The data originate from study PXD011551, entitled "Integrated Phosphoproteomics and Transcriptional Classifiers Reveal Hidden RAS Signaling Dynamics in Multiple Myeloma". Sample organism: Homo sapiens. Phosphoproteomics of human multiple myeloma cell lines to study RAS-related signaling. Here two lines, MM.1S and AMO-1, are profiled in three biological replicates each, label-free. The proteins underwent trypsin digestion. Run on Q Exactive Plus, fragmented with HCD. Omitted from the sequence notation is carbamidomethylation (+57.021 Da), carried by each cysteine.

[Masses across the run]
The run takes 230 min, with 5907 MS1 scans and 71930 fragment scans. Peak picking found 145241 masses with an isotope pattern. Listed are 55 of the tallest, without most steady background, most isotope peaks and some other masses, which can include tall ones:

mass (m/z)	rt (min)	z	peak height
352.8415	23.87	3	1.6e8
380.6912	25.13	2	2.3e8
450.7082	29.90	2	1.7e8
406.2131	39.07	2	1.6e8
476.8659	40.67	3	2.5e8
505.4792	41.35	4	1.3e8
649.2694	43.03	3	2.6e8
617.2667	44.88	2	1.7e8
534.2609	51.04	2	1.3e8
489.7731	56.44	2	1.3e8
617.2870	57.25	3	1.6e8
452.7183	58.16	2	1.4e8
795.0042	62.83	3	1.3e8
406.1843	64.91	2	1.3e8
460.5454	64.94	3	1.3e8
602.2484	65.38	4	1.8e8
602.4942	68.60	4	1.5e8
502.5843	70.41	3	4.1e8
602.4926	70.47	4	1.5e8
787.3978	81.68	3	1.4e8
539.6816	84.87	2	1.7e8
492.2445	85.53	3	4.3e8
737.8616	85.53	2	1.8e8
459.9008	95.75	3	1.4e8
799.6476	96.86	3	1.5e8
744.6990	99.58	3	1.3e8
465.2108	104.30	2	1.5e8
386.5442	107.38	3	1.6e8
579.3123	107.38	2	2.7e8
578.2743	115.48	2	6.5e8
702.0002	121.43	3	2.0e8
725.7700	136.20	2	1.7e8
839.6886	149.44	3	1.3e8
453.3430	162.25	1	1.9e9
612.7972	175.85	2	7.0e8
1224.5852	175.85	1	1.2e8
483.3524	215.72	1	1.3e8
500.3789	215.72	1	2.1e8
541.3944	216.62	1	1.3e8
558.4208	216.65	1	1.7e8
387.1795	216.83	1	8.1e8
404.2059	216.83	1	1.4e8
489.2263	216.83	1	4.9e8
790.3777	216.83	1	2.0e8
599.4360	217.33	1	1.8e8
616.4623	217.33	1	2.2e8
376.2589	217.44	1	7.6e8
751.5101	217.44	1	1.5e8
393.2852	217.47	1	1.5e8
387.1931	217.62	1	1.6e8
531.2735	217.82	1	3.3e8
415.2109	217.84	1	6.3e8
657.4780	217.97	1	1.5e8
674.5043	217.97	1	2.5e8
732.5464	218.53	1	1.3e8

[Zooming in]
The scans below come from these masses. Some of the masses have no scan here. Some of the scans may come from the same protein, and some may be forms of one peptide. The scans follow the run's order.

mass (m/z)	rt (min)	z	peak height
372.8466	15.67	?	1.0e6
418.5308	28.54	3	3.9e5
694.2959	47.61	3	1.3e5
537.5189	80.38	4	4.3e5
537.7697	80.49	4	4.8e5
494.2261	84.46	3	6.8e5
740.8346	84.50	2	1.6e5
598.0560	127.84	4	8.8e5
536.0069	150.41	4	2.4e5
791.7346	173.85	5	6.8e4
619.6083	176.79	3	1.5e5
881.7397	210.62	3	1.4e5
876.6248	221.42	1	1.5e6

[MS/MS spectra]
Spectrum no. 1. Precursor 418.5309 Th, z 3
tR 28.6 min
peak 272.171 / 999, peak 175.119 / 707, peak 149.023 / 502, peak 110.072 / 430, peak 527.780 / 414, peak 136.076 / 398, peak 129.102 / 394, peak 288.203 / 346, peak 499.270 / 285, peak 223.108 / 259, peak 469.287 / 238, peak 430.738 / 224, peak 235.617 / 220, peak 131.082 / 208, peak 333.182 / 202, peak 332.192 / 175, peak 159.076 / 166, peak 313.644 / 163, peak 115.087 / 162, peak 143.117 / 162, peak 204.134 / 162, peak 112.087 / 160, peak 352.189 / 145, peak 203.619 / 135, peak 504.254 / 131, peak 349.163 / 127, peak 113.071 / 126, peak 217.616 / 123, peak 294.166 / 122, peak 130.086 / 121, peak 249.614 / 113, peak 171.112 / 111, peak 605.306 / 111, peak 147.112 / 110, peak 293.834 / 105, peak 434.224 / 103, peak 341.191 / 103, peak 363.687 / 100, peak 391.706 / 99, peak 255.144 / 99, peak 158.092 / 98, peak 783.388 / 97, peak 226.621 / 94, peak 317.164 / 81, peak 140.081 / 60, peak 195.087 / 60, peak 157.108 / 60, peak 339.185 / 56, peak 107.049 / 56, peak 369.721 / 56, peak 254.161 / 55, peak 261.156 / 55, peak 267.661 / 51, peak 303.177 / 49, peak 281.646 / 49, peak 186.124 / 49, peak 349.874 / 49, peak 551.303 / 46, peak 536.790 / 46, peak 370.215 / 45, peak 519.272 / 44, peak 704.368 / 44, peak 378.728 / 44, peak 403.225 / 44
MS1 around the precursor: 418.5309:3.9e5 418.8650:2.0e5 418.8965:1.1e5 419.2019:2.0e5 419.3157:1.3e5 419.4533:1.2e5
Peptide call: TGHRVTYS(ph)PR, 0.99
Source protein: Ubiquitin carboxyl-terminal hydrolase 47 (USP47, Q96K76)
Peak labels:
peak 272.171 / 999 (y2+), peak 175.119 / 707 (y1+), peak 149.023 / 502 (unknown), peak 110.072 / 430 (immonium H), peak 527.780 / 414 (y9-H3PO4++), peak 136.076 / 398 (immonium Y), peak 129.102 / 394 (unknown), peak 288.203 / 346 (unknown), peak 499.270 / 285 (y8-H3PO4++), peak 223.108 / 259 (unknown), peak 469.287 / 238 (unknown), peak 430.738 / 224 (y7-H3PO4++), peak 235.617 / 220 (unknown), peak 131.082 / 208 (a2+), peak 333.182 / 202 (unknown), peak 332.192 / 175 (unknown), peak 159.076 / 166 (b2+), peak 313.644 / 163 (unknown), peak 115.087 / 162 (unknown), peak 143.117 / 162 (unknown), peak 204.134 / 162 (unknown), peak 112.087 / 160 (immonium R-NH3), peak 352.189 / 145 (unknown), peak 203.619 / 135 (unknown), peak 504.254 / 131 (y4-H3PO4+), peak 349.163 / 127 (unknown), peak 113.071 / 126 (unknown), peak 217.616 / 123 (b4-H2O++), peak 294.166 / 122 (int. HR), peak 130.086 / 121 (unknown), peak 249.614 / 113 (unknown), peak 171.112 / 111 (unknown), peak 605.306 / 111 (y5-H3PO4+), peak 147.112 / 110 (unknown), peak 293.834 / 105 (unknown), peak 434.224 / 103 (b4-H2O+), peak 341.191 / 103 (y3-H3PO4+), peak 363.687 / 100 (unknown), peak 391.706 / 99 (unknown), peak 255.144 / 99 (y2-NH3+), peak 158.092 / 98 (y1-NH3+), peak 783.388 / 97 (unknown), peak 226.621 / 94 (b4++), peak 317.164 / 81 (unknown), peak 140.081 / 60 (unknown), peak 195.087 / 60 (int. GH), peak 157.108 / 60 (y1-H2O+), peak 339.185 / 56 (unknown), peak 107.049 / 56 (unknown), peak 369.721 / 56 (unknown), peak 254.161 / 55 (y2-H2O+), peak 261.156 / 55 (unknown), peak 267.661 / 51 (unknown), peak 303.177 / 49 (unknown), peak 281.646 / 49 (unknown), peak 186.124 / 49 (unknown), peak 349.874 / 49 (unknown), peak 551.303 / 46 (b5+), peak 536.790 / 46 (unknown), peak 370.215 / 45 (unknown), peak 519.272 / 44 (unknown), peak 704.368 / 44 (y6-H3PO4+), peak 378.728 / 44 (unknown), peak 403.225 / 44 (unknown)

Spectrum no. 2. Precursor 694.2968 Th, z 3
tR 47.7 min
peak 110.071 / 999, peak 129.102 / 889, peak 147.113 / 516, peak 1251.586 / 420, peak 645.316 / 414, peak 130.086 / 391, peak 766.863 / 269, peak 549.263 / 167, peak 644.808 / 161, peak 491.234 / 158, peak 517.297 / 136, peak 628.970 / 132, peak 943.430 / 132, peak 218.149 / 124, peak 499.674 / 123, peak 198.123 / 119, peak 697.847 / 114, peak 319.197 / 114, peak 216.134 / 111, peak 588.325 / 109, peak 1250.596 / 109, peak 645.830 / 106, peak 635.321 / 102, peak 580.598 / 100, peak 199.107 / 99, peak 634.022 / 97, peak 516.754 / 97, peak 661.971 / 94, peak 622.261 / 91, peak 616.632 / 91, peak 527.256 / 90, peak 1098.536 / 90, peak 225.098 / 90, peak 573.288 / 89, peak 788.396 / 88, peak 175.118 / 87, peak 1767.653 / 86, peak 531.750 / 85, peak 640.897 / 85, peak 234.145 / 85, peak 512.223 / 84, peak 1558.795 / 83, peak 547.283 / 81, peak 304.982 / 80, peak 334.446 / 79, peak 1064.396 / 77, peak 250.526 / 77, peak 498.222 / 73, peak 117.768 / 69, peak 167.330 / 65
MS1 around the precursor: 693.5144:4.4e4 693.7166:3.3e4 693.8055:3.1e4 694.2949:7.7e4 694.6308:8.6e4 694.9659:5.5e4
Peptide call: KSHS(ph)S(ph)PSLHQDEAPTTAK, 0.75; KS(ph)HSS(ph)PSLHQDEAPTTAK, 0.10; KSHSS(ph)PS(ph)LHQDEAPTTAK, 0.05
Source protein: PH and SEC7 domain-containing protein 4 (PSD4, Q8NDX1)
Peak labels, assuming the first:
peak 110.071 / 999 (immonium H), peak 129.102 / 889 (y1-H2O+), peak 147.113 / 516 (y1+), peak 1251.586 / 420 (unknown), peak 645.316 / 414 (unknown), peak 130.086 / 391 (y1-NH3+), peak 766.863 / 269 (unknown), peak 549.263 / 167 (y10++), peak 644.808 / 161 (unknown), peak 491.234 / 158 (unknown), peak 517.297 / 136 (y5+), peak 628.970 / 132 (unknown), peak 943.430 / 132 (y9-NH3+), peak 218.149 / 124 (y2+), peak 499.674 / 123 (unknown), peak 198.123 / 119 (b2-H2O+), peak 697.847 / 114 (y13++), peak 319.197 / 114 (y3+), peak 216.134 / 111 (b2+), peak 588.325 / 109 (unknown), peak 1250.596 / 109 (unknown), peak 645.830 / 106 (unknown), peak 635.321 / 102 (unknown), peak 580.598 / 100 (unknown), peak 199.107 / 99 (b2-NH3+), peak 634.022 / 97 (unknown), peak 516.754 / 97 (unknown), peak 661.971 / 94 (unknown), peak 622.261 / 91 (unknown), peak 616.632 / 91 (unknown), peak 527.256 / 90 (unknown), peak 1098.536 / 90 (unknown), peak 225.098 / 90 (unknown), peak 573.288 / 89 (unknown), peak 788.396 / 88 (unknown), peak 175.118 / 87 (unknown), peak 1767.653 / 86 (unknown), peak 531.750 / 85 (unknown), peak 640.897 / 85 (unknown), peak 234.145 / 85 (unknown), peak 512.223 / 84 (b9-H3PO4++), peak 1558.795 / 83 (unknown), peak 547.283 / 81 (unknown), peak 304.982 / 80 (unknown), peak 334.446 / 79 (unknown), peak 1064.396 / 77 (unknown), peak 250.526 / 77 (unknown), peak 498.222 / 73 (unknown), peak 117.768 / 69 (unknown), peak 167.330 / 65 (unknown)

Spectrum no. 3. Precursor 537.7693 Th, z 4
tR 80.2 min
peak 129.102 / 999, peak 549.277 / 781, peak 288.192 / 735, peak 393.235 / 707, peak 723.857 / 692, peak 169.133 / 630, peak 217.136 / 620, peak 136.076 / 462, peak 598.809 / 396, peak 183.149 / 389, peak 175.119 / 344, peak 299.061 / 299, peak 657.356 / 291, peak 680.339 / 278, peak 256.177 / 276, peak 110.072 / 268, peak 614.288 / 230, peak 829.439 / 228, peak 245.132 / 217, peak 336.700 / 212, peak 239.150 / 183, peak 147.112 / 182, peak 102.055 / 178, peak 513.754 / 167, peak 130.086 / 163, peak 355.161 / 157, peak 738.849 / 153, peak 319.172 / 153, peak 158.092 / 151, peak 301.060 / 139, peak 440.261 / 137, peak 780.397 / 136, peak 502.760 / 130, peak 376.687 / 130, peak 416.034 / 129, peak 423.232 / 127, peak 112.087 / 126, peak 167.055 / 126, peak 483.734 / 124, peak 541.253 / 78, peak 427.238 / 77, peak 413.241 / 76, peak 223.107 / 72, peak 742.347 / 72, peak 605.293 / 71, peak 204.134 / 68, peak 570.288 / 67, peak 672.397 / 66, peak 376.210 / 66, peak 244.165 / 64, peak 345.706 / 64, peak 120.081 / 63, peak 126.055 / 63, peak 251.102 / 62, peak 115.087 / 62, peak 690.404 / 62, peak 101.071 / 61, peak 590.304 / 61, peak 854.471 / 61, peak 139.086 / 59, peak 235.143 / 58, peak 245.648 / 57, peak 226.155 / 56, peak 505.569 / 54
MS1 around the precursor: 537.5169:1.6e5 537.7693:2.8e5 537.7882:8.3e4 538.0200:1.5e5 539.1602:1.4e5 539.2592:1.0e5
Peptide call: VRHPLSYVAQRQPS(ph)ESGR with an M+1 precursor, 0.95
Source protein: V-type immunoglobulin domain-containing suppressor of T-cell activation (VSIR, Q9H7M9)
Peak labels:
peak 129.102 / 999 (unknown), peak 549.277 / 781 (y10-H3PO4++), peak 288.192 / 735 (unknown), peak 393.235 / 707 (b3+), peak 723.857 / 692 (y13-H3PO4++), peak 169.133 / 630 (unknown), peak 217.136 / 620 (unknown), peak 136.076 / 462 (immonium Y), peak 598.809 / 396 (y11-H3PO4++), peak 183.149 / 389 (unknown), peak 175.119 / 344 (y1+), peak 299.061 / 299 (unknown), peak 657.356 / 291 (unknown), peak 680.339 / 278 (y12-H3PO4++), peak 256.177 / 276 (b2+), peak 110.072 / 268 (immonium H), peak 614.288 / 230 (y6-H3PO4+), peak 829.439 / 228 (unknown), peak 245.132 / 217 (unknown), peak 336.700 / 212 (b6-H2O++), peak 239.150 / 183 (b2-NH3+), peak 147.112 / 182 (unknown), peak 102.055 / 178 (immonium E), peak 513.754 / 167 (y9-H3PO4++), peak 130.086 / 163 (unknown), peak 355.161 / 157 (unknown), peak 738.849 / 153 (unknown), peak 319.172 / 153 (y3+), peak 158.092 / 151 (y1-NH3+), peak 301.060 / 139 (unknown), peak 440.261 / 137 (unknown), peak 780.397 / 136 (y14-H3PO4++), peak 502.760 / 130 (unknown), peak 376.687 / 130 (unknown), peak 416.034 / 129 (unknown), peak 423.232 / 127 (unknown), peak 112.087 / 126 (immonium R-NH3), peak 167.055 / 126 (unknown), peak 483.734 / 124 (unknown), peak 541.253 / 78 (unknown), peak 427.238 / 77 (b7++), peak 413.241 / 76 (unknown), peak 223.107 / 72 (int. SY-CO), peak 742.347 / 72 (y7-H3PO4+), peak 605.293 / 71 (unknown), peak 204.134 / 68 (unknown), peak 570.288 / 67 (unknown), peak 672.397 / 66 (b6-H2O+), peak 376.210 / 66 (b3-NH3+), peak 244.165 / 64 (unknown), peak 345.706 / 64 (b6++), peak 120.081 / 63 (b2-NH3++), peak 126.055 / 63 (unknown), peak 251.102 / 62 (int. SY), peak 115.087 / 62 (unknown), peak 690.404 / 62 (b6+), peak 101.071 / 61 (immonium Q), peak 590.304 / 61 (unknown), peak 854.471 / 61 (unknown), peak 139.086 / 59 (unknown), peak 235.143 / 58 (unknown), peak 245.648 / 57 (b4++), peak 226.155 / 56 (unknown), peak 505.569 / 54 (unknown)

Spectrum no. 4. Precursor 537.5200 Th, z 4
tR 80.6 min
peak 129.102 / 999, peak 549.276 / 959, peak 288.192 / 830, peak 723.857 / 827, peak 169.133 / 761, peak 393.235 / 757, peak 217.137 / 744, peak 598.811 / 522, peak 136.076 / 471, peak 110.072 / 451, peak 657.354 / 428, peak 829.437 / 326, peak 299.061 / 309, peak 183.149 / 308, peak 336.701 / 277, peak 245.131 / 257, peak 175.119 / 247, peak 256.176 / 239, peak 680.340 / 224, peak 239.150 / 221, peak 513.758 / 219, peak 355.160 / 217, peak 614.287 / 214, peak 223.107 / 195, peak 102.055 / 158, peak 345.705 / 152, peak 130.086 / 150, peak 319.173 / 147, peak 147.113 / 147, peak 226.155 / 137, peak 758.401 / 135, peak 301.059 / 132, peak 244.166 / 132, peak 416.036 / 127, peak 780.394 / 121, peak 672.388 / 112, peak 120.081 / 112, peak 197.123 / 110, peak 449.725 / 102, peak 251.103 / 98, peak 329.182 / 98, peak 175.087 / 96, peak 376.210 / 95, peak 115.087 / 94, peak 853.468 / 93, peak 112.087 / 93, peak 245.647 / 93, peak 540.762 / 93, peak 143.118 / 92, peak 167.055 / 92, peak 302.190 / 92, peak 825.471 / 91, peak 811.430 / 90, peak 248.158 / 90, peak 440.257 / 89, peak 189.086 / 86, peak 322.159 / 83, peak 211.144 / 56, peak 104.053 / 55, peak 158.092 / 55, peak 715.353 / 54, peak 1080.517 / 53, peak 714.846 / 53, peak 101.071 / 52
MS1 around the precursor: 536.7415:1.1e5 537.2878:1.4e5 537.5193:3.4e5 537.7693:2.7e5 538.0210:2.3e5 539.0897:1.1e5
Peptide call: VRHPLSYVAQRQPS(ph)ESGR, 0.98
Source protein: V-type immunoglobulin domain-containing suppressor of T-cell activation (VSIR, Q9H7M9)
Peak labels:
peak 129.102 / 999 (unknown), peak 549.276 / 959 (y10-H3PO4++), peak 288.192 / 830 (unknown), peak 723.857 / 827 (y13-H3PO4++), peak 169.133 / 761 (unknown), peak 393.235 / 757 (b3+), peak 217.137 / 744 (unknown), peak 598.811 / 522 (y11-H3PO4++), peak 136.076 / 471 (immonium Y), peak 110.072 / 451 (immonium H), peak 657.354 / 428 (unknown), peak 829.437 / 326 (unknown), peak 299.061 / 309 (unknown), peak 183.149 / 308 (int. PL-CO), peak 336.701 / 277 (b6-H2O++), peak 245.131 / 257 (unknown), peak 175.119 / 247 (y1+), peak 256.176 / 239 (b2+), peak 680.340 / 224 (y12-H3PO4++), peak 239.150 / 221 (b2-NH3+), peak 513.758 / 219 (y9-H3PO4++), peak 355.160 / 217 (unknown), peak 614.287 / 214 (y6-H3PO4+), peak 223.107 / 195 (int. SY-CO), peak 102.055 / 158 (immonium E), peak 345.705 / 152 (b6++), peak 130.086 / 150 (unknown), peak 319.173 / 147 (y3+), peak 147.113 / 147 (unknown), peak 226.155 / 137 (unknown), peak 758.401 / 135 (unknown), peak 301.059 / 132 (unknown), peak 244.166 / 132 (unknown), peak 416.036 / 127 (unknown), peak 780.394 / 121 (y14-H3PO4++), peak 672.388 / 112 (b6-H2O+), peak 120.081 / 112 (unknown), peak 197.123 / 110 (b3++), peak 449.725 / 102 (y8-H3PO4++), peak 251.103 / 98 (int. SY), peak 329.182 / 98 (unknown), peak 175.087 / 96 (unknown), peak 376.210 / 95 (b3-NH3+), peak 115.087 / 94 (unknown), peak 853.468 / 93 (b7+), peak 112.087 / 93 (immonium R-NH3), peak 245.647 / 93 (b4++), peak 540.762 / 93 (unknown), peak 143.118 / 92 (unknown), peak 167.055 / 92 (unknown), peak 302.190 / 92 (b5++), peak 825.471 / 91 (a7+), peak 811.430 / 90 (unknown), peak 248.158 / 90 (unknown), peak 440.257 / 89 (unknown), peak 189.086 / 86 (unknown), peak 322.159 / 83 (unknown), peak 211.144 / 56 (int. PL), peak 104.053 / 55 (unknown), peak 158.092 / 55 (y1-NH3+), peak 715.353 / 54 (unknown), peak 1080.517 / 53 (unknown), peak 714.846 / 53 (unknown), peak 101.071 / 52 (immonium Q)

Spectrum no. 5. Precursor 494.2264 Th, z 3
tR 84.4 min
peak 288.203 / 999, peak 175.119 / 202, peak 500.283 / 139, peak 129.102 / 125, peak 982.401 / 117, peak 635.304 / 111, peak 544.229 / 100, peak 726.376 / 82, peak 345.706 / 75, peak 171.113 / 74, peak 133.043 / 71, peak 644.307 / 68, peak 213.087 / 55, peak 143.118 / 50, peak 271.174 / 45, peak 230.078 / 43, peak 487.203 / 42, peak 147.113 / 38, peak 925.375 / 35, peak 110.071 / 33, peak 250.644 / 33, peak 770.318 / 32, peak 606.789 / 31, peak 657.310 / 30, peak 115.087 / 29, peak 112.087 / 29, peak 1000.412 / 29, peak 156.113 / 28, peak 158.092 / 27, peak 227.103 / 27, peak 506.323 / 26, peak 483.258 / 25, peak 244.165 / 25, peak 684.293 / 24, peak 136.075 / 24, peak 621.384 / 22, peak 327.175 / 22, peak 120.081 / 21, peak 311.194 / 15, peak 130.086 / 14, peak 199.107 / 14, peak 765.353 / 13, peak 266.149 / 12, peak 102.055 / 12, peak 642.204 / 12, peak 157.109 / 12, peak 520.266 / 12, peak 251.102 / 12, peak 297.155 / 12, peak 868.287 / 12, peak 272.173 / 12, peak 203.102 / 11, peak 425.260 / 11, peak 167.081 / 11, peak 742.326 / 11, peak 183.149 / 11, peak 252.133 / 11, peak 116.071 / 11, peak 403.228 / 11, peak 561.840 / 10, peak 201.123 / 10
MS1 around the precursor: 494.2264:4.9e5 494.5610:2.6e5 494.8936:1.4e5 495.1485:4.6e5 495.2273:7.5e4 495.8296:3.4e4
Peptide call: LGCSRT(ph)PEPDIR, 0.60; LGCS(ph)RTPEPDIR, 0.40
Source protein: Adiponectin receptor protein 2 (ADIPOR2, Q86V24)
Peak labels, assuming the first:
peak 288.203 / 999 (y2+), peak 175.119 / 202 (y1+), peak 500.283 / 139 (y4+), peak 129.102 / 125 (unknown), peak 982.401 / 117 (unknown), peak 635.304 / 111 (y11-H3PO4++), peak 544.229 / 100 (unknown), peak 726.376 / 82 (y6+), peak 345.706 / 75 (unknown), peak 171.113 / 74 (b2+), peak 133.043 / 71 (immonium C(cam)), peak 644.307 / 68 (unknown), peak 213.087 / 55 (int. PD), peak 143.118 / 50 (a2+), peak 271.174 / 45 (y2-NH3+), peak 230.078 / 43 (unknown), peak 487.203 / 42 (unknown), peak 147.113 / 38 (unknown), peak 925.375 / 35 (unknown), peak 110.071 / 33 (unknown), peak 250.644 / 33 (y4++), peak 770.318 / 32 (unknown), peak 606.789 / 31 (y10-H3PO4++), peak 657.310 / 30 (b6-H3PO4+), peak 115.087 / 29 (unknown), peak 112.087 / 29 (immonium R-NH3), peak 1000.412 / 29 (unknown), peak 156.113 / 28 (unknown), peak 158.092 / 27 (y1-NH3+), peak 227.103 / 27 (int. PE), peak 506.323 / 26 (unknown), peak 483.258 / 25 (y4-NH3+), peak 244.165 / 25 (unknown), peak 684.293 / 24 (y11++), peak 136.075 / 24 (unknown), peak 621.384 / 22 (unknown), peak 327.175 / 22 (unknown), peak 120.081 / 21 (unknown), peak 311.194 / 15 (unknown), peak 130.086 / 14 (unknown), peak 199.107 / 14 (int. PE-CO), peak 765.353 / 13 (unknown), peak 266.149 / 12 (unknown), peak 102.055 / 12 (immonium E), peak 642.204 / 12 (unknown), peak 157.109 / 12 (y1-H2O+), peak 520.266 / 12 (unknown), peak 251.102 / 12 (unknown), peak 297.155 / 12 (unknown), peak 868.287 / 12 (unknown), peak 272.173 / 12 (unknown), peak 203.102 / 11 (unknown), peak 425.260 / 11 (unknown), peak 167.081 / 11 (unknown), peak 742.326 / 11 (unknown), peak 183.149 / 11 (unknown), peak 252.133 / 11 (unknown), peak 116.071 / 11 (unknown), peak 403.228 / 11 (y3+), peak 561.840 / 10 (unknown), peak 201.123 / 10 (unknown)

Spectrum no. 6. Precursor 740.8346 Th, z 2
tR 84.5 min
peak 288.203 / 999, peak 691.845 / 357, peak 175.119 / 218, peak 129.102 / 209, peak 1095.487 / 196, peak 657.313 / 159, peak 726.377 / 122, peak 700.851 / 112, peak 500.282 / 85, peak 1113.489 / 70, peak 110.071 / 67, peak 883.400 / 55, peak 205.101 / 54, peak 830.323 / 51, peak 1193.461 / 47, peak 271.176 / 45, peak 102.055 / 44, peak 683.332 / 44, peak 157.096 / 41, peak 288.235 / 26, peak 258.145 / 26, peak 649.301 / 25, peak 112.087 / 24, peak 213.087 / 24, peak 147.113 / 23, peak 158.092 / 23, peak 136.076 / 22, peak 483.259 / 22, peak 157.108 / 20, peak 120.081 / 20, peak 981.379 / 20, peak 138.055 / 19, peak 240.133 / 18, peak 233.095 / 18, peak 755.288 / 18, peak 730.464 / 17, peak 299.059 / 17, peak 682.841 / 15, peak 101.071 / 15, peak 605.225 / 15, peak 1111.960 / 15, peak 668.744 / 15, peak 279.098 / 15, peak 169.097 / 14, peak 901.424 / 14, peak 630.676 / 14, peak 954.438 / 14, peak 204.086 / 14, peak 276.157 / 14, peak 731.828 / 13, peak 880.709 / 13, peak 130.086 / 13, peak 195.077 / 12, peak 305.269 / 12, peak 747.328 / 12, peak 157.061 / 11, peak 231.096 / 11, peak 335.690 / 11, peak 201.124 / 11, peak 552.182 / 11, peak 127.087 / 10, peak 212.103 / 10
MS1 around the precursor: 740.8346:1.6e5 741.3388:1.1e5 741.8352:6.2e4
Peptide call: LGCSRT(ph)PEPDIR, 0.70; LGCS(ph)RTPEPDIR, 0.20
Source protein: Adiponectin receptor protein 2 (ADIPOR2, Q86V24)
Peak labels, assuming the first:
peak 288.203 / 999 (y2+), peak 691.845 / 357 (prec-H3PO4++), peak 175.119 / 218 (y1+), peak 129.102 / 209 (unknown), peak 1095.487 / 196 (b10-H3PO4+), peak 657.313 / 159 (b6-H3PO4+), peak 726.377 / 122 (y6+), peak 700.851 / 112 (unknown), peak 500.282 / 85 (y4+), peak 1113.489 / 70 (unknown), peak 110.071 / 67 (unknown), peak 883.400 / 55 (b8-H3PO4+), peak 205.101 / 54 (unknown), peak 830.323 / 51 (unknown), peak 1193.461 / 47 (b10+), peak 271.176 / 45 (y2-NH3+), peak 102.055 / 44 (immonium E), peak 683.332 / 44 (unknown), peak 157.096 / 41 (unknown), peak 288.235 / 26 (unknown), peak 258.145 / 26 (unknown), peak 649.301 / 25 (unknown), peak 112.087 / 24 (immonium R-NH3), peak 213.087 / 24 (int. PD), peak 147.113 / 23 (unknown), peak 158.092 / 23 (y1-NH3+), peak 136.076 / 22 (unknown), peak 483.259 / 22 (y4-NH3+), peak 157.108 / 20 (y1-H2O+), peak 120.081 / 20 (unknown), peak 981.379 / 20 (b8+), peak 138.055 / 19 (unknown), peak 240.133 / 18 (unknown), peak 233.095 / 18 (unknown), peak 755.288 / 18 (b6+), peak 730.464 / 17 (unknown), peak 299.059 / 17 (unknown), peak 682.841 / 15 (unknown), peak 101.071 / 15 (unknown), peak 605.225 / 15 (unknown), peak 1111.960 / 15 (unknown), peak 668.744 / 15 (unknown), peak 279.098 / 15 (unknown), peak 169.097 / 14 (unknown), peak 901.424 / 14 (unknown), peak 630.676 / 14 (unknown), peak 954.438 / 14 (unknown), peak 204.086 / 14 (unknown), peak 276.157 / 14 (unknown), peak 731.828 / 13 (prec-H2O++), peak 880.709 / 13 (unknown), peak 130.086 / 13 (unknown), peak 195.077 / 12 (unknown), peak 305.269 / 12 (unknown), peak 747.328 / 12 (unknown), peak 157.061 / 11 (unknown), peak 231.096 / 11 (unknown), peak 335.690 / 11 (unknown), peak 201.124 / 11 (unknown), peak 552.182 / 11 (unknown), peak 127.087 / 10 (unknown), peak 212.103 / 10 (unknown)

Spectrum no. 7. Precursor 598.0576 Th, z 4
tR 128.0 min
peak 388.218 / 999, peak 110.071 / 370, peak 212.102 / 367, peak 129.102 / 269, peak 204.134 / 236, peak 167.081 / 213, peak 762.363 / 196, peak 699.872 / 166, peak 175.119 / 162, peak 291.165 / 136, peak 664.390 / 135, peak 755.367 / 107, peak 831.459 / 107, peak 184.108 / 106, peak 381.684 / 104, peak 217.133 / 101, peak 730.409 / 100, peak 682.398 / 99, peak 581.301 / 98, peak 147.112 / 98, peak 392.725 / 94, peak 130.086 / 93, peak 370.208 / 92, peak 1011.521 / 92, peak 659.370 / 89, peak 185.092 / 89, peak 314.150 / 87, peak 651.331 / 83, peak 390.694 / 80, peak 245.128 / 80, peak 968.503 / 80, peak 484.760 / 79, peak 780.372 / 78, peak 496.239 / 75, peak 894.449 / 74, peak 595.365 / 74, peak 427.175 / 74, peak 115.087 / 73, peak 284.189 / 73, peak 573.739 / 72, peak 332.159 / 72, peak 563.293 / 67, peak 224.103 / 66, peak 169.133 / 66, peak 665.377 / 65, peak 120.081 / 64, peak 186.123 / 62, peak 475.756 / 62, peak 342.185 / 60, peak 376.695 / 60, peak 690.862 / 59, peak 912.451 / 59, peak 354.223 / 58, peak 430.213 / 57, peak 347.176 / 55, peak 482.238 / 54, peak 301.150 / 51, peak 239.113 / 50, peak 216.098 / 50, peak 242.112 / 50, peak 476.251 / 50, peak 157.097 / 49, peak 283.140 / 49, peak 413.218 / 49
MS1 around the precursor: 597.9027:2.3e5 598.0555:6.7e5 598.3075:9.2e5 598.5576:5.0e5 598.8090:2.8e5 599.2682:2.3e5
Peptide call: KRS(ph)IGASPNPFSVHTATAVPSGK, 0.95
Source protein: DNA polymerase alpha catalytic subunit (POLA1, P09884)
Peak labels:
peak 388.218 / 999 (y4+), peak 110.071 / 370 (immonium H), peak 212.102 / 367 (int. PN), peak 129.102 / 269 (y1-H2O+), peak 204.134 / 236 (y2+), peak 167.081 / 213 (int. SP-H2O), peak 762.363 / 196 (b7-H2O+), peak 699.872 / 166 (y14++), peak 175.119 / 162 (unknown), peak 291.165 / 136 (y3+), peak 664.390 / 135 (unknown), peak 755.367 / 107 (unknown), peak 831.459 / 107 (y9+), peak 184.108 / 106 (int. PN-CO), peak 381.684 / 104 (b7-H2O++), peak 217.133 / 101 (int. PF-CO), peak 730.409 / 100 (y8+), peak 682.398 / 99 (b7-H3PO4+), peak 581.301 / 98 (unknown), peak 147.112 / 98 (y1+), peak 392.725 / 94 (unknown), peak 130.086 / 93 (y1-NH3+), peak 370.208 / 92 (y4-H2O+), peak 1011.521 / 92 (unknown), peak 659.370 / 89 (y7+), peak 185.092 / 89 (int. SP), peak 314.150 / 87 (int. PFS-H2O), peak 651.331 / 83 (unknown), peak 390.694 / 80 (b7++), peak 245.128 / 80 (int. PF), peak 968.503 / 80 (y10+), peak 484.760 / 79 (y10++), peak 780.372 / 78 (b7+), peak 496.239 / 75 (b9++), peak 894.449 / 74 (unknown), peak 595.365 / 74 (b6-H3PO4+), peak 427.175 / 74 (unknown), peak 115.087 / 73 (unknown), peak 284.189 / 73 (unknown), peak 573.739 / 72 (unknown), peak 332.159 / 72 (int. PFS), peak 563.293 / 67 (unknown), peak 224.103 / 66 (int. PSG-H2O), peak 169.133 / 66 (unknown), peak 665.377 / 65 (unknown), peak 120.081 / 64 (immonium F), peak 186.123 / 62 (y2-H2O+), peak 475.756 / 62 (y10-H2O++), peak 342.185 / 60 (unknown), peak 376.695 / 60 (unknown), peak 690.862 / 59 (y14-H2O++), peak 912.451 / 59 (unknown), peak 354.223 / 58 (b3-H3PO4+), peak 430.213 / 57 (b8-H2O++), peak 347.176 / 55 (b6++), peak 482.238 / 54 (unknown), peak 301.150 / 51 (unknown), peak 239.113 / 50 (int. HT), peak 216.098 / 50 (int. GAS), peak 242.112 / 50 (int. PSG), peak 476.251 / 50 (y10-NH3++), peak 157.097 / 49 (int. SP-CO), peak 283.140 / 49 (unknown), peak 413.218 / 49 (unknown)

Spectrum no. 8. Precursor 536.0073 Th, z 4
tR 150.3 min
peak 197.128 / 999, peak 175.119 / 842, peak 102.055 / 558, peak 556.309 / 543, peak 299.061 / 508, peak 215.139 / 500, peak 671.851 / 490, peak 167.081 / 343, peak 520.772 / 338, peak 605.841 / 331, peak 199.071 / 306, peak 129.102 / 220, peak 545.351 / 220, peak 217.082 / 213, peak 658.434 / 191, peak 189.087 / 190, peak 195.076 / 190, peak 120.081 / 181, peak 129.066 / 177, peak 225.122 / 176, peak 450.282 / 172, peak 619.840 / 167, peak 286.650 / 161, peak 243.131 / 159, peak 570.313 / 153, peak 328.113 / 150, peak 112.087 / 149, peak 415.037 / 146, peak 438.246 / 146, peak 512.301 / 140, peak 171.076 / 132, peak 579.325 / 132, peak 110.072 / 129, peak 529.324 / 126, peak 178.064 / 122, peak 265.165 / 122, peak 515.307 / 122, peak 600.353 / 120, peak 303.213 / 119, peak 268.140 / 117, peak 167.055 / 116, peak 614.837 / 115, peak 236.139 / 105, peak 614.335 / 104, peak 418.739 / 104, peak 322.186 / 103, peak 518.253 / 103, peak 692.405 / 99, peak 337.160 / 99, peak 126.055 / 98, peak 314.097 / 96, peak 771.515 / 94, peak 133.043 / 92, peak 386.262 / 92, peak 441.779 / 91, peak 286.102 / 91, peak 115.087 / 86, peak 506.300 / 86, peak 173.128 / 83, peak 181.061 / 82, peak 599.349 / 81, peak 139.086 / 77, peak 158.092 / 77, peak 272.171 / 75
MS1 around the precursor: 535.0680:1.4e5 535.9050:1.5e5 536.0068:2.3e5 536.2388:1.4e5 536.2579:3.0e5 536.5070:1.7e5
Peptide call: EIESEIDS(ph)EEELINKKR, 0.98
Source protein: DNA replication licensing factor MCM6 (MCM6, Q14566)
Peak labels:
peak 197.128 / 999 (unknown), peak 175.119 / 842 (y1+), peak 102.055 / 558 (a1+), peak 556.309 / 543 (unknown), peak 299.061 / 508 (unknown), peak 215.139 / 500 (a2+), peak 671.851 / 490 (y11-H3PO4++), peak 167.081 / 343 (unknown), peak 520.772 / 338 (unknown), peak 605.841 / 331 (unknown), peak 199.071 / 306 (unknown), peak 129.102 / 220 (unknown), peak 545.351 / 220 (y4+), peak 217.082 / 213 (unknown), peak 658.434 / 191 (y5+), peak 189.087 / 190 (unknown), peak 195.076 / 190 (unknown), peak 120.081 / 181 (unknown), peak 129.066 / 177 (unknown), peak 225.122 / 176 (b2-H2O+), peak 450.282 / 172 (unknown), peak 619.840 / 167 (unknown), peak 286.650 / 161 (unknown), peak 243.131 / 159 (b2+), peak 570.313 / 153 (unknown), peak 328.113 / 150 (unknown), peak 112.087 / 149 (immonium R-NH3), peak 415.037 / 146 (unknown), peak 438.246 / 146 (unknown), peak 512.301 / 140 (unknown), peak 171.076 / 132 (unknown), peak 579.325 / 132 (unknown), peak 110.072 / 129 (unknown), peak 529.324 / 126 (unknown), peak 178.064 / 122 (unknown), peak 265.165 / 122 (unknown), peak 515.307 / 122 (y8++), peak 600.353 / 120 (unknown), peak 303.213 / 119 (y2+), peak 268.140 / 117 (unknown), peak 167.055 / 116 (unknown), peak 614.837 / 115 (y10-H3PO4++ isotope), peak 236.139 / 105 (unknown), peak 614.335 / 104 (y10-H3PO4++), peak 418.739 / 104 (unknown), peak 322.186 / 103 (unknown), peak 518.253 / 103 (unknown), peak 692.405 / 99 (unknown), peak 337.160 / 99 (unknown), peak 126.055 / 98 (unknown), peak 314.097 / 96 (unknown), peak 771.515 / 94 (y6+), peak 133.043 / 92 (unknown), peak 386.262 / 92 (y6++), peak 441.779 / 91 (y7-H2O++), peak 286.102 / 91 (unknown), peak 115.087 / 86 (unknown), peak 506.300 / 86 (y8-H2O++), peak 173.128 / 83 (unknown), peak 181.061 / 82 (unknown), peak 599.349 / 81 (unknown), peak 139.086 / 77 (unknown), peak 158.092 / 77 (y1-NH3+), peak 272.171 / 75 (unknown)

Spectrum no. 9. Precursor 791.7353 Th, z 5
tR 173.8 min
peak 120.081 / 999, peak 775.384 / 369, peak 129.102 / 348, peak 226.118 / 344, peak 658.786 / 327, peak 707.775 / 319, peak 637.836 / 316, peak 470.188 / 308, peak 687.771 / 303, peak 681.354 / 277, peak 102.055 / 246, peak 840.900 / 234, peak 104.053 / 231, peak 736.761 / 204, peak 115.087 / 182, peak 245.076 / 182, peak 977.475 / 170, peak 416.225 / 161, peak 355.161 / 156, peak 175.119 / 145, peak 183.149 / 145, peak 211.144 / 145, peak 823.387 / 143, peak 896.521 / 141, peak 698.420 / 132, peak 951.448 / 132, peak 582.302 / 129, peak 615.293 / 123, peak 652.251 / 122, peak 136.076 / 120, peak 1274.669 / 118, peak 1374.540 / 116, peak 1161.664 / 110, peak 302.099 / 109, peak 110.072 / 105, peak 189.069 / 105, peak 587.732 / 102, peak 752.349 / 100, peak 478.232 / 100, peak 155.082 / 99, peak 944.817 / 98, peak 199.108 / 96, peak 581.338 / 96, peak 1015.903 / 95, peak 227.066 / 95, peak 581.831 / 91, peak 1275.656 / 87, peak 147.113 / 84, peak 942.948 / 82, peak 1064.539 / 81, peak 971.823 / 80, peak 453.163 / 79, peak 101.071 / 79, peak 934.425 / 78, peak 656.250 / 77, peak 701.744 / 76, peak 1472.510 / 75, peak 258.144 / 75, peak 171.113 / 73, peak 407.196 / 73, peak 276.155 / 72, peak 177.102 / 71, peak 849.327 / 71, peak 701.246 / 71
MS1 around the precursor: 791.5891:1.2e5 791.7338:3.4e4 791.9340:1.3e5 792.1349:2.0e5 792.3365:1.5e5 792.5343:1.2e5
Peptide call: KSSEEHEYS(ph)DEAPQEDEGFMGMSPLLQAHHAMEK, 0.40; KSS(ph)EEHEYSDEAPQEDEGFMGMSPLLQAHHAMEK, 0.40; KS(ph)SEEHEYSDEAPQEDEGFMGMSPLLQAHHAMEK, 0.20
Source protein: Adiponectin receptor protein 2 (ADIPOR2, Q86V24)
Peak labels, assuming the first:
peak 120.081 / 999 (immonium F), peak 775.384 / 369 (y14++), peak 129.102 / 348 (y1-H2O+), peak 226.118 / 344 (int. PQ), peak 658.786 / 327 (unknown), peak 707.775 / 319 (unknown), peak 637.836 / 316 (y11++), peak 470.188 / 308 (int. PQED), peak 687.771 / 303 (b12-H3PO4++), peak 681.354 / 277 (y12++), peak 102.055 / 246 (immonium E), peak 840.900 / 234 (y15++), peak 104.053 / 231 (immonium M), peak 736.761 / 204 (b12++), peak 115.087 / 182 (unknown), peak 245.076 / 182 (int. DE), peak 977.475 / 170 (unknown), peak 416.225 / 161 (unknown), peak 355.161 / 156 (int. PQE), peak 175.119 / 145 (unknown), peak 183.149 / 145 (int. PL-CO), peak 211.144 / 145 (int. PL), peak 823.387 / 143 (y7+), peak 896.521 / 141 (unknown), peak 698.420 / 132 (unknown), peak 951.448 / 132 (y8+), peak 582.302 / 129 (unknown), peak 615.293 / 123 (y5+), peak 652.251 / 122 (b11-H3PO4++), peak 136.076 / 120 (immonium Y), peak 1274.669 / 118 (y11+), peak 1374.540 / 116 (b12-H3PO4+), peak 1161.664 / 110 (unknown), peak 302.099 / 109 (int. DEG), peak 110.072 / 105 (immonium H), peak 189.069 / 105 (int. MG), peak 587.732 / 102 (b10-H3PO4++), peak 752.349 / 100 (y6+), peak 478.232 / 100 (y4+), peak 155.082 / 99 (unknown), peak 944.817 / 98 (unknown), peak 199.108 / 96 (b2-NH3+), peak 581.338 / 96 (unknown), peak 1015.903 / 95 (unknown), peak 227.066 / 95 (int. DE-H2O), peak 581.831 / 91 (unknown), peak 1275.656 / 87 (unknown), peak 147.113 / 84 (y1+), peak 942.948 / 82 (y17++), peak 1064.539 / 81 (y9+), peak 971.823 / 80 (unknown), peak 453.163 / 79 (unknown), peak 101.071 / 79 (immonium Q), peak 934.425 / 78 (y8-NH3+), peak 656.250 / 77 (int. PQEDEG), peak 701.744 / 76 (b11++ isotope), peak 1472.510 / 75 (b12+), peak 258.144 / 75 (y2-H2O+), peak 171.113 / 73 (unknown), peak 407.196 / 73 (y3+), peak 276.155 / 72 (y2+), peak 177.102 / 71 (unknown), peak 849.327 / 71 (b14++), peak 701.246 / 71 (b11++)

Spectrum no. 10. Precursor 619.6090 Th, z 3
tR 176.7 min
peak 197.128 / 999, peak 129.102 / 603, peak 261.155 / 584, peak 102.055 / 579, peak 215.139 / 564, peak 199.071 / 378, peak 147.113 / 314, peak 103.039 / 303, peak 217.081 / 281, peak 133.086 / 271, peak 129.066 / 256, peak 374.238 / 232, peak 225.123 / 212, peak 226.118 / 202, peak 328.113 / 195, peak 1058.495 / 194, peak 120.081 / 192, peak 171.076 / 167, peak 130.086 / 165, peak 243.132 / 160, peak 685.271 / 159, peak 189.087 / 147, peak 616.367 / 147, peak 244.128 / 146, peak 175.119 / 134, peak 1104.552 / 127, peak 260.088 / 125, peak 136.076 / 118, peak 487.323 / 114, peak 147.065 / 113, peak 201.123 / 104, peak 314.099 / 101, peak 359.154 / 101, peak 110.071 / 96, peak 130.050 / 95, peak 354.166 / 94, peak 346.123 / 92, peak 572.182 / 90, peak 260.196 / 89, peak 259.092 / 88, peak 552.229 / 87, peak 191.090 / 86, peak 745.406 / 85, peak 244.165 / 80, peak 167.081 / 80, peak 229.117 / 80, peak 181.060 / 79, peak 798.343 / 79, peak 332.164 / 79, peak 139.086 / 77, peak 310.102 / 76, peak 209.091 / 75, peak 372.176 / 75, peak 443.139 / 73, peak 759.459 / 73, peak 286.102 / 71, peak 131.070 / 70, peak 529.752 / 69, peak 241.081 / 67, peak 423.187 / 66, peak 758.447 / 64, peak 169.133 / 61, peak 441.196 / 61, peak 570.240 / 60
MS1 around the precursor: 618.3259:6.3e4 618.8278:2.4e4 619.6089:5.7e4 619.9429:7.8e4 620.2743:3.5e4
Compared with scan 8, this peptide measures about 284.19 Da lighter. Shared peaks include that scan's b2+. Shifted by that mass, divided by the ion's charge: scan 8's y4+ to 261.155 (y2+ here), y5+ to 374.238 (y3+ here), y6+ to 487.323 (y4+ here), y6++ to 244.165 (y4++ here).
Peptide call: EIESEIDS(ph)EEELINK, 0.98
Source protein: DNA replication licensing factor MCM6 (MCM6, Q14566)
Peak labels:
peak 197.128 / 999 (unknown), peak 129.102 / 603 (y1-H2O+), peak 261.155 / 584 (y2+), peak 102.055 / 579 (a1+), peak 215.139 / 564 (a2+), peak 199.071 / 378 (unknown), peak 147.113 / 314 (y1+), peak 103.039 / 303 (unknown), peak 217.081 / 281 (unknown), peak 133.086 / 271 (unknown), peak 129.066 / 256 (unknown), peak 374.238 / 232 (y3+), peak 225.123 / 212 (b2-H2O+), peak 226.118 / 202 (unknown), peak 328.113 / 195 (int. ESE-H2O), peak 1058.495 / 194 (y9-H3PO4+), peak 120.081 / 192 (unknown), peak 171.076 / 167 (unknown), peak 130.086 / 165 (y1-NH3+), peak 243.132 / 160 (b2+), peak 685.271 / 159 (unknown), peak 189.087 / 147 (unknown), peak 616.367 / 147 (y5+), peak 244.128 / 146 (y2-NH3+), peak 175.119 / 134 (unknown), peak 1104.552 / 127 (unknown), peak 260.088 / 125 (unknown), peak 136.076 / 118 (unknown), peak 487.323 / 114 (y4+), peak 147.065 / 113 (unknown), peak 201.123 / 104 (unknown), peak 314.099 / 101 (unknown), peak 359.154 / 101 (unknown), peak 110.071 / 96 (unknown), peak 130.050 / 95 (unknown), peak 354.166 / 94 (b3-H2O+), peak 346.123 / 92 (int. ESE), peak 572.182 / 90 (unknown), peak 260.196 / 89 (unknown), peak 259.092 / 88 (unknown), peak 552.229 / 87 (unknown), peak 191.090 / 86 (unknown), peak 745.406 / 85 (y6+), peak 244.165 / 80 (y4++), peak 167.081 / 80 (unknown), peak 229.117 / 80 (unknown), peak 181.060 / 79 (unknown), peak 798.343 / 79 (b7-H2O+), peak 332.164 / 79 (unknown), peak 139.086 / 77 (unknown), peak 310.102 / 76 (unknown), peak 209.091 / 75 (unknown), peak 372.176 / 75 (b3+), peak 443.139 / 73 (unknown), peak 759.459 / 73 (unknown), peak 286.102 / 71 (unknown), peak 131.070 / 70 (unknown), peak 529.752 / 69 (y9-H3PO4++), peak 241.081 / 67 (unknown), peak 423.187 / 66 (unknown), peak 758.447 / 64 (unknown), peak 169.133 / 61 (unknown), peak 441.196 / 61 (b4-H2O+), peak 570.240 / 60 (b5-H2O+)

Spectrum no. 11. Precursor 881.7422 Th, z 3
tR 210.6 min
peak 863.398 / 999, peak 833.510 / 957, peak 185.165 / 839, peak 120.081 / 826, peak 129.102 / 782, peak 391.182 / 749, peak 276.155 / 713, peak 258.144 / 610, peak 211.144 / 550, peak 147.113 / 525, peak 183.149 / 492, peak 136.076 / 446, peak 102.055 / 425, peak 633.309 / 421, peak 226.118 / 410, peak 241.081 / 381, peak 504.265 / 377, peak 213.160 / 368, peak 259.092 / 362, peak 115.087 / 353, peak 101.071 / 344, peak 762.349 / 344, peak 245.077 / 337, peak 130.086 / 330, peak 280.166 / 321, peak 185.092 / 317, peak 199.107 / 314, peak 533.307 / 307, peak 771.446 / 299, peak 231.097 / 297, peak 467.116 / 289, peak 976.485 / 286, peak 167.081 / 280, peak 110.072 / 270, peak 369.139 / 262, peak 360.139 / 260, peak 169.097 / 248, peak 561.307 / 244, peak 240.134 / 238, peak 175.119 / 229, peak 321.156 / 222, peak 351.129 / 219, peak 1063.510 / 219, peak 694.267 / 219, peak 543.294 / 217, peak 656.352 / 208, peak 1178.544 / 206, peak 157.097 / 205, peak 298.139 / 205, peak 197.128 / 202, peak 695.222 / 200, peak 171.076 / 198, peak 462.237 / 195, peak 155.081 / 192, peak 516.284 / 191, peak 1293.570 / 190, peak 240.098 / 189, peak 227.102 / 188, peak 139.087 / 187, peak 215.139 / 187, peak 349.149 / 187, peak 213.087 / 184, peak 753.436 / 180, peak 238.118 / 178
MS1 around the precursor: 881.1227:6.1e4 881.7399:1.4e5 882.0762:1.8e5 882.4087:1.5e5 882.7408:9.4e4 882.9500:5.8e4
Peptide call: LVGSGFPLPSS(ph)DLDDSLTEEIDEK, 0.50; LVGSGFPLPS(ph)SDLDDSLTEEIDEK, 0.45
Source protein: Myb/SANT-like DNA-binding domain-containing protein 4 (MSANTD4, Q8NCY6)
Peak labels, assuming the first:
peak 863.398 / 999 (y7+), peak 833.510 / 957 (unknown), peak 185.165 / 839 (a2+), peak 120.081 / 826 (immonium F), peak 129.102 / 782 (y1-H2O+), peak 391.182 / 749 (y3+), peak 276.155 / 713 (y2+), peak 258.144 / 610 (y2-H2O+), peak 211.144 / 550 (int. PL), peak 147.113 / 525 (y1+), peak 183.149 / 492 (int. PL-CO), peak 136.076 / 446 (unknown), peak 102.055 / 425 (immonium E), peak 633.309 / 421 (y5+), peak 226.118 / 410 (unknown), peak 241.081 / 381 (int. EE-H2O), peak 504.265 / 377 (y4+), peak 213.160 / 368 (b2+), peak 259.092 / 362 (int. EE), peak 115.087 / 353 (unknown), peak 101.071 / 344 (unknown), peak 762.349 / 344 (y6+), peak 245.077 / 337 (int. DE), peak 130.086 / 330 (y1-NH3+), peak 280.166 / 321 (unknown), peak 185.092 / 317 (int. PS), peak 199.107 / 314 (unknown), peak 533.307 / 307 (a6+), peak 771.446 / 299 (b8+), peak 231.097 / 297 (int. TE), peak 467.116 / 289 (int. PSS(ph)D), peak 976.485 / 286 (y8+), peak 167.081 / 280 (int. PS-H2O), peak 110.072 / 270 (unknown), peak 369.139 / 262 (unknown), peak 360.139 / 260 (int. TEE), peak 169.097 / 248 (unknown), peak 561.307 / 244 (b6+), peak 240.134 / 238 (unknown), peak 175.119 / 229 (unknown), peak 321.156 / 222 (unknown), peak 351.129 / 219 (unknown), peak 1063.510 / 219 (y9+), peak 694.267 / 219 (unknown), peak 543.294 / 217 (b6-H2O+), peak 656.352 / 208 (unknown), peak 1178.544 / 206 (y10+), peak 157.097 / 205 (int. VG), peak 298.139 / 205 (unknown), peak 197.128 / 202 (int. LT-H2O), peak 695.222 / 200 (unknown), peak 171.076 / 198 (unknown), peak 462.237 / 195 (unknown), peak 155.081 / 192 (unknown), peak 516.284 / 191 (unknown), peak 1293.570 / 190 (y11+), peak 240.098 / 189 (unknown), peak 227.102 / 188 (unknown), peak 139.087 / 187 (unknown), peak 215.139 / 187 (int. LT), peak 349.149 / 187 (int. GSGF), peak 213.087 / 184 (int. TE-H2O), peak 753.436 / 180 (b8-H2O+), peak 238.118 / 178 (unknown)

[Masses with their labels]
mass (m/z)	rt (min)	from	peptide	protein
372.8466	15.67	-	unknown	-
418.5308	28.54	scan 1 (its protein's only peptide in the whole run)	TGHRVTYS(ph)PR	USP47 (rests on one peptide)
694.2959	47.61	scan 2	KSHS(ph)S(ph)PSLHQDEAPTTAK (site uncertain)	PSD4
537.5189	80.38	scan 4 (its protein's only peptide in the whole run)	VRHPLSYVAQRQPS(ph)ESGR	VSIR (rests on one peptide)
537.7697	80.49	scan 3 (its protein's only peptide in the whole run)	VRHPLSYVAQRQPS(ph)ESGR with an M+1 precursor	VSIR (rests on one peptide)
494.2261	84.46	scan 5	LGCSRT(ph)PEPDIR (site uncertain)	ADIPOR2
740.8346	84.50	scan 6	LGCSRT(ph)PEPDIR (site uncertain)	ADIPOR2
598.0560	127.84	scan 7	KRS(ph)IGASPNPFSVHTATAVPSGK	POLA1
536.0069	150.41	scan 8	EIESEIDS(ph)EEELINKKR	MCM6
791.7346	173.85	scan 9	KSSEEHEYS(ph)DEAPQEDEGFMGMSPLLQAHHAMEK (site uncertain)	ADIPOR2
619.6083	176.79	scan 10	EIESEIDS(ph)EEELINK	MCM6
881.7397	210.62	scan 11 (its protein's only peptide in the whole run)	LVGSGFPLPSS(ph)DLDDSLTEEIDEK (site uncertain)	MSANTD4 (rests on one peptide)
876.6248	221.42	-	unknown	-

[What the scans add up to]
- Scans 5, 6 and 9: 2 peptides of Adiponectin receptor protein 2 (ADIPOR2, Q86V24). These scans cover residues 9-20 and 57-90 of its 386 residues.
- Scans 8 and 10: 2 peptides of DNA replication licensing factor MCM6 (MCM6, Q14566). These scans cover residues 755-771 of its 821 residues.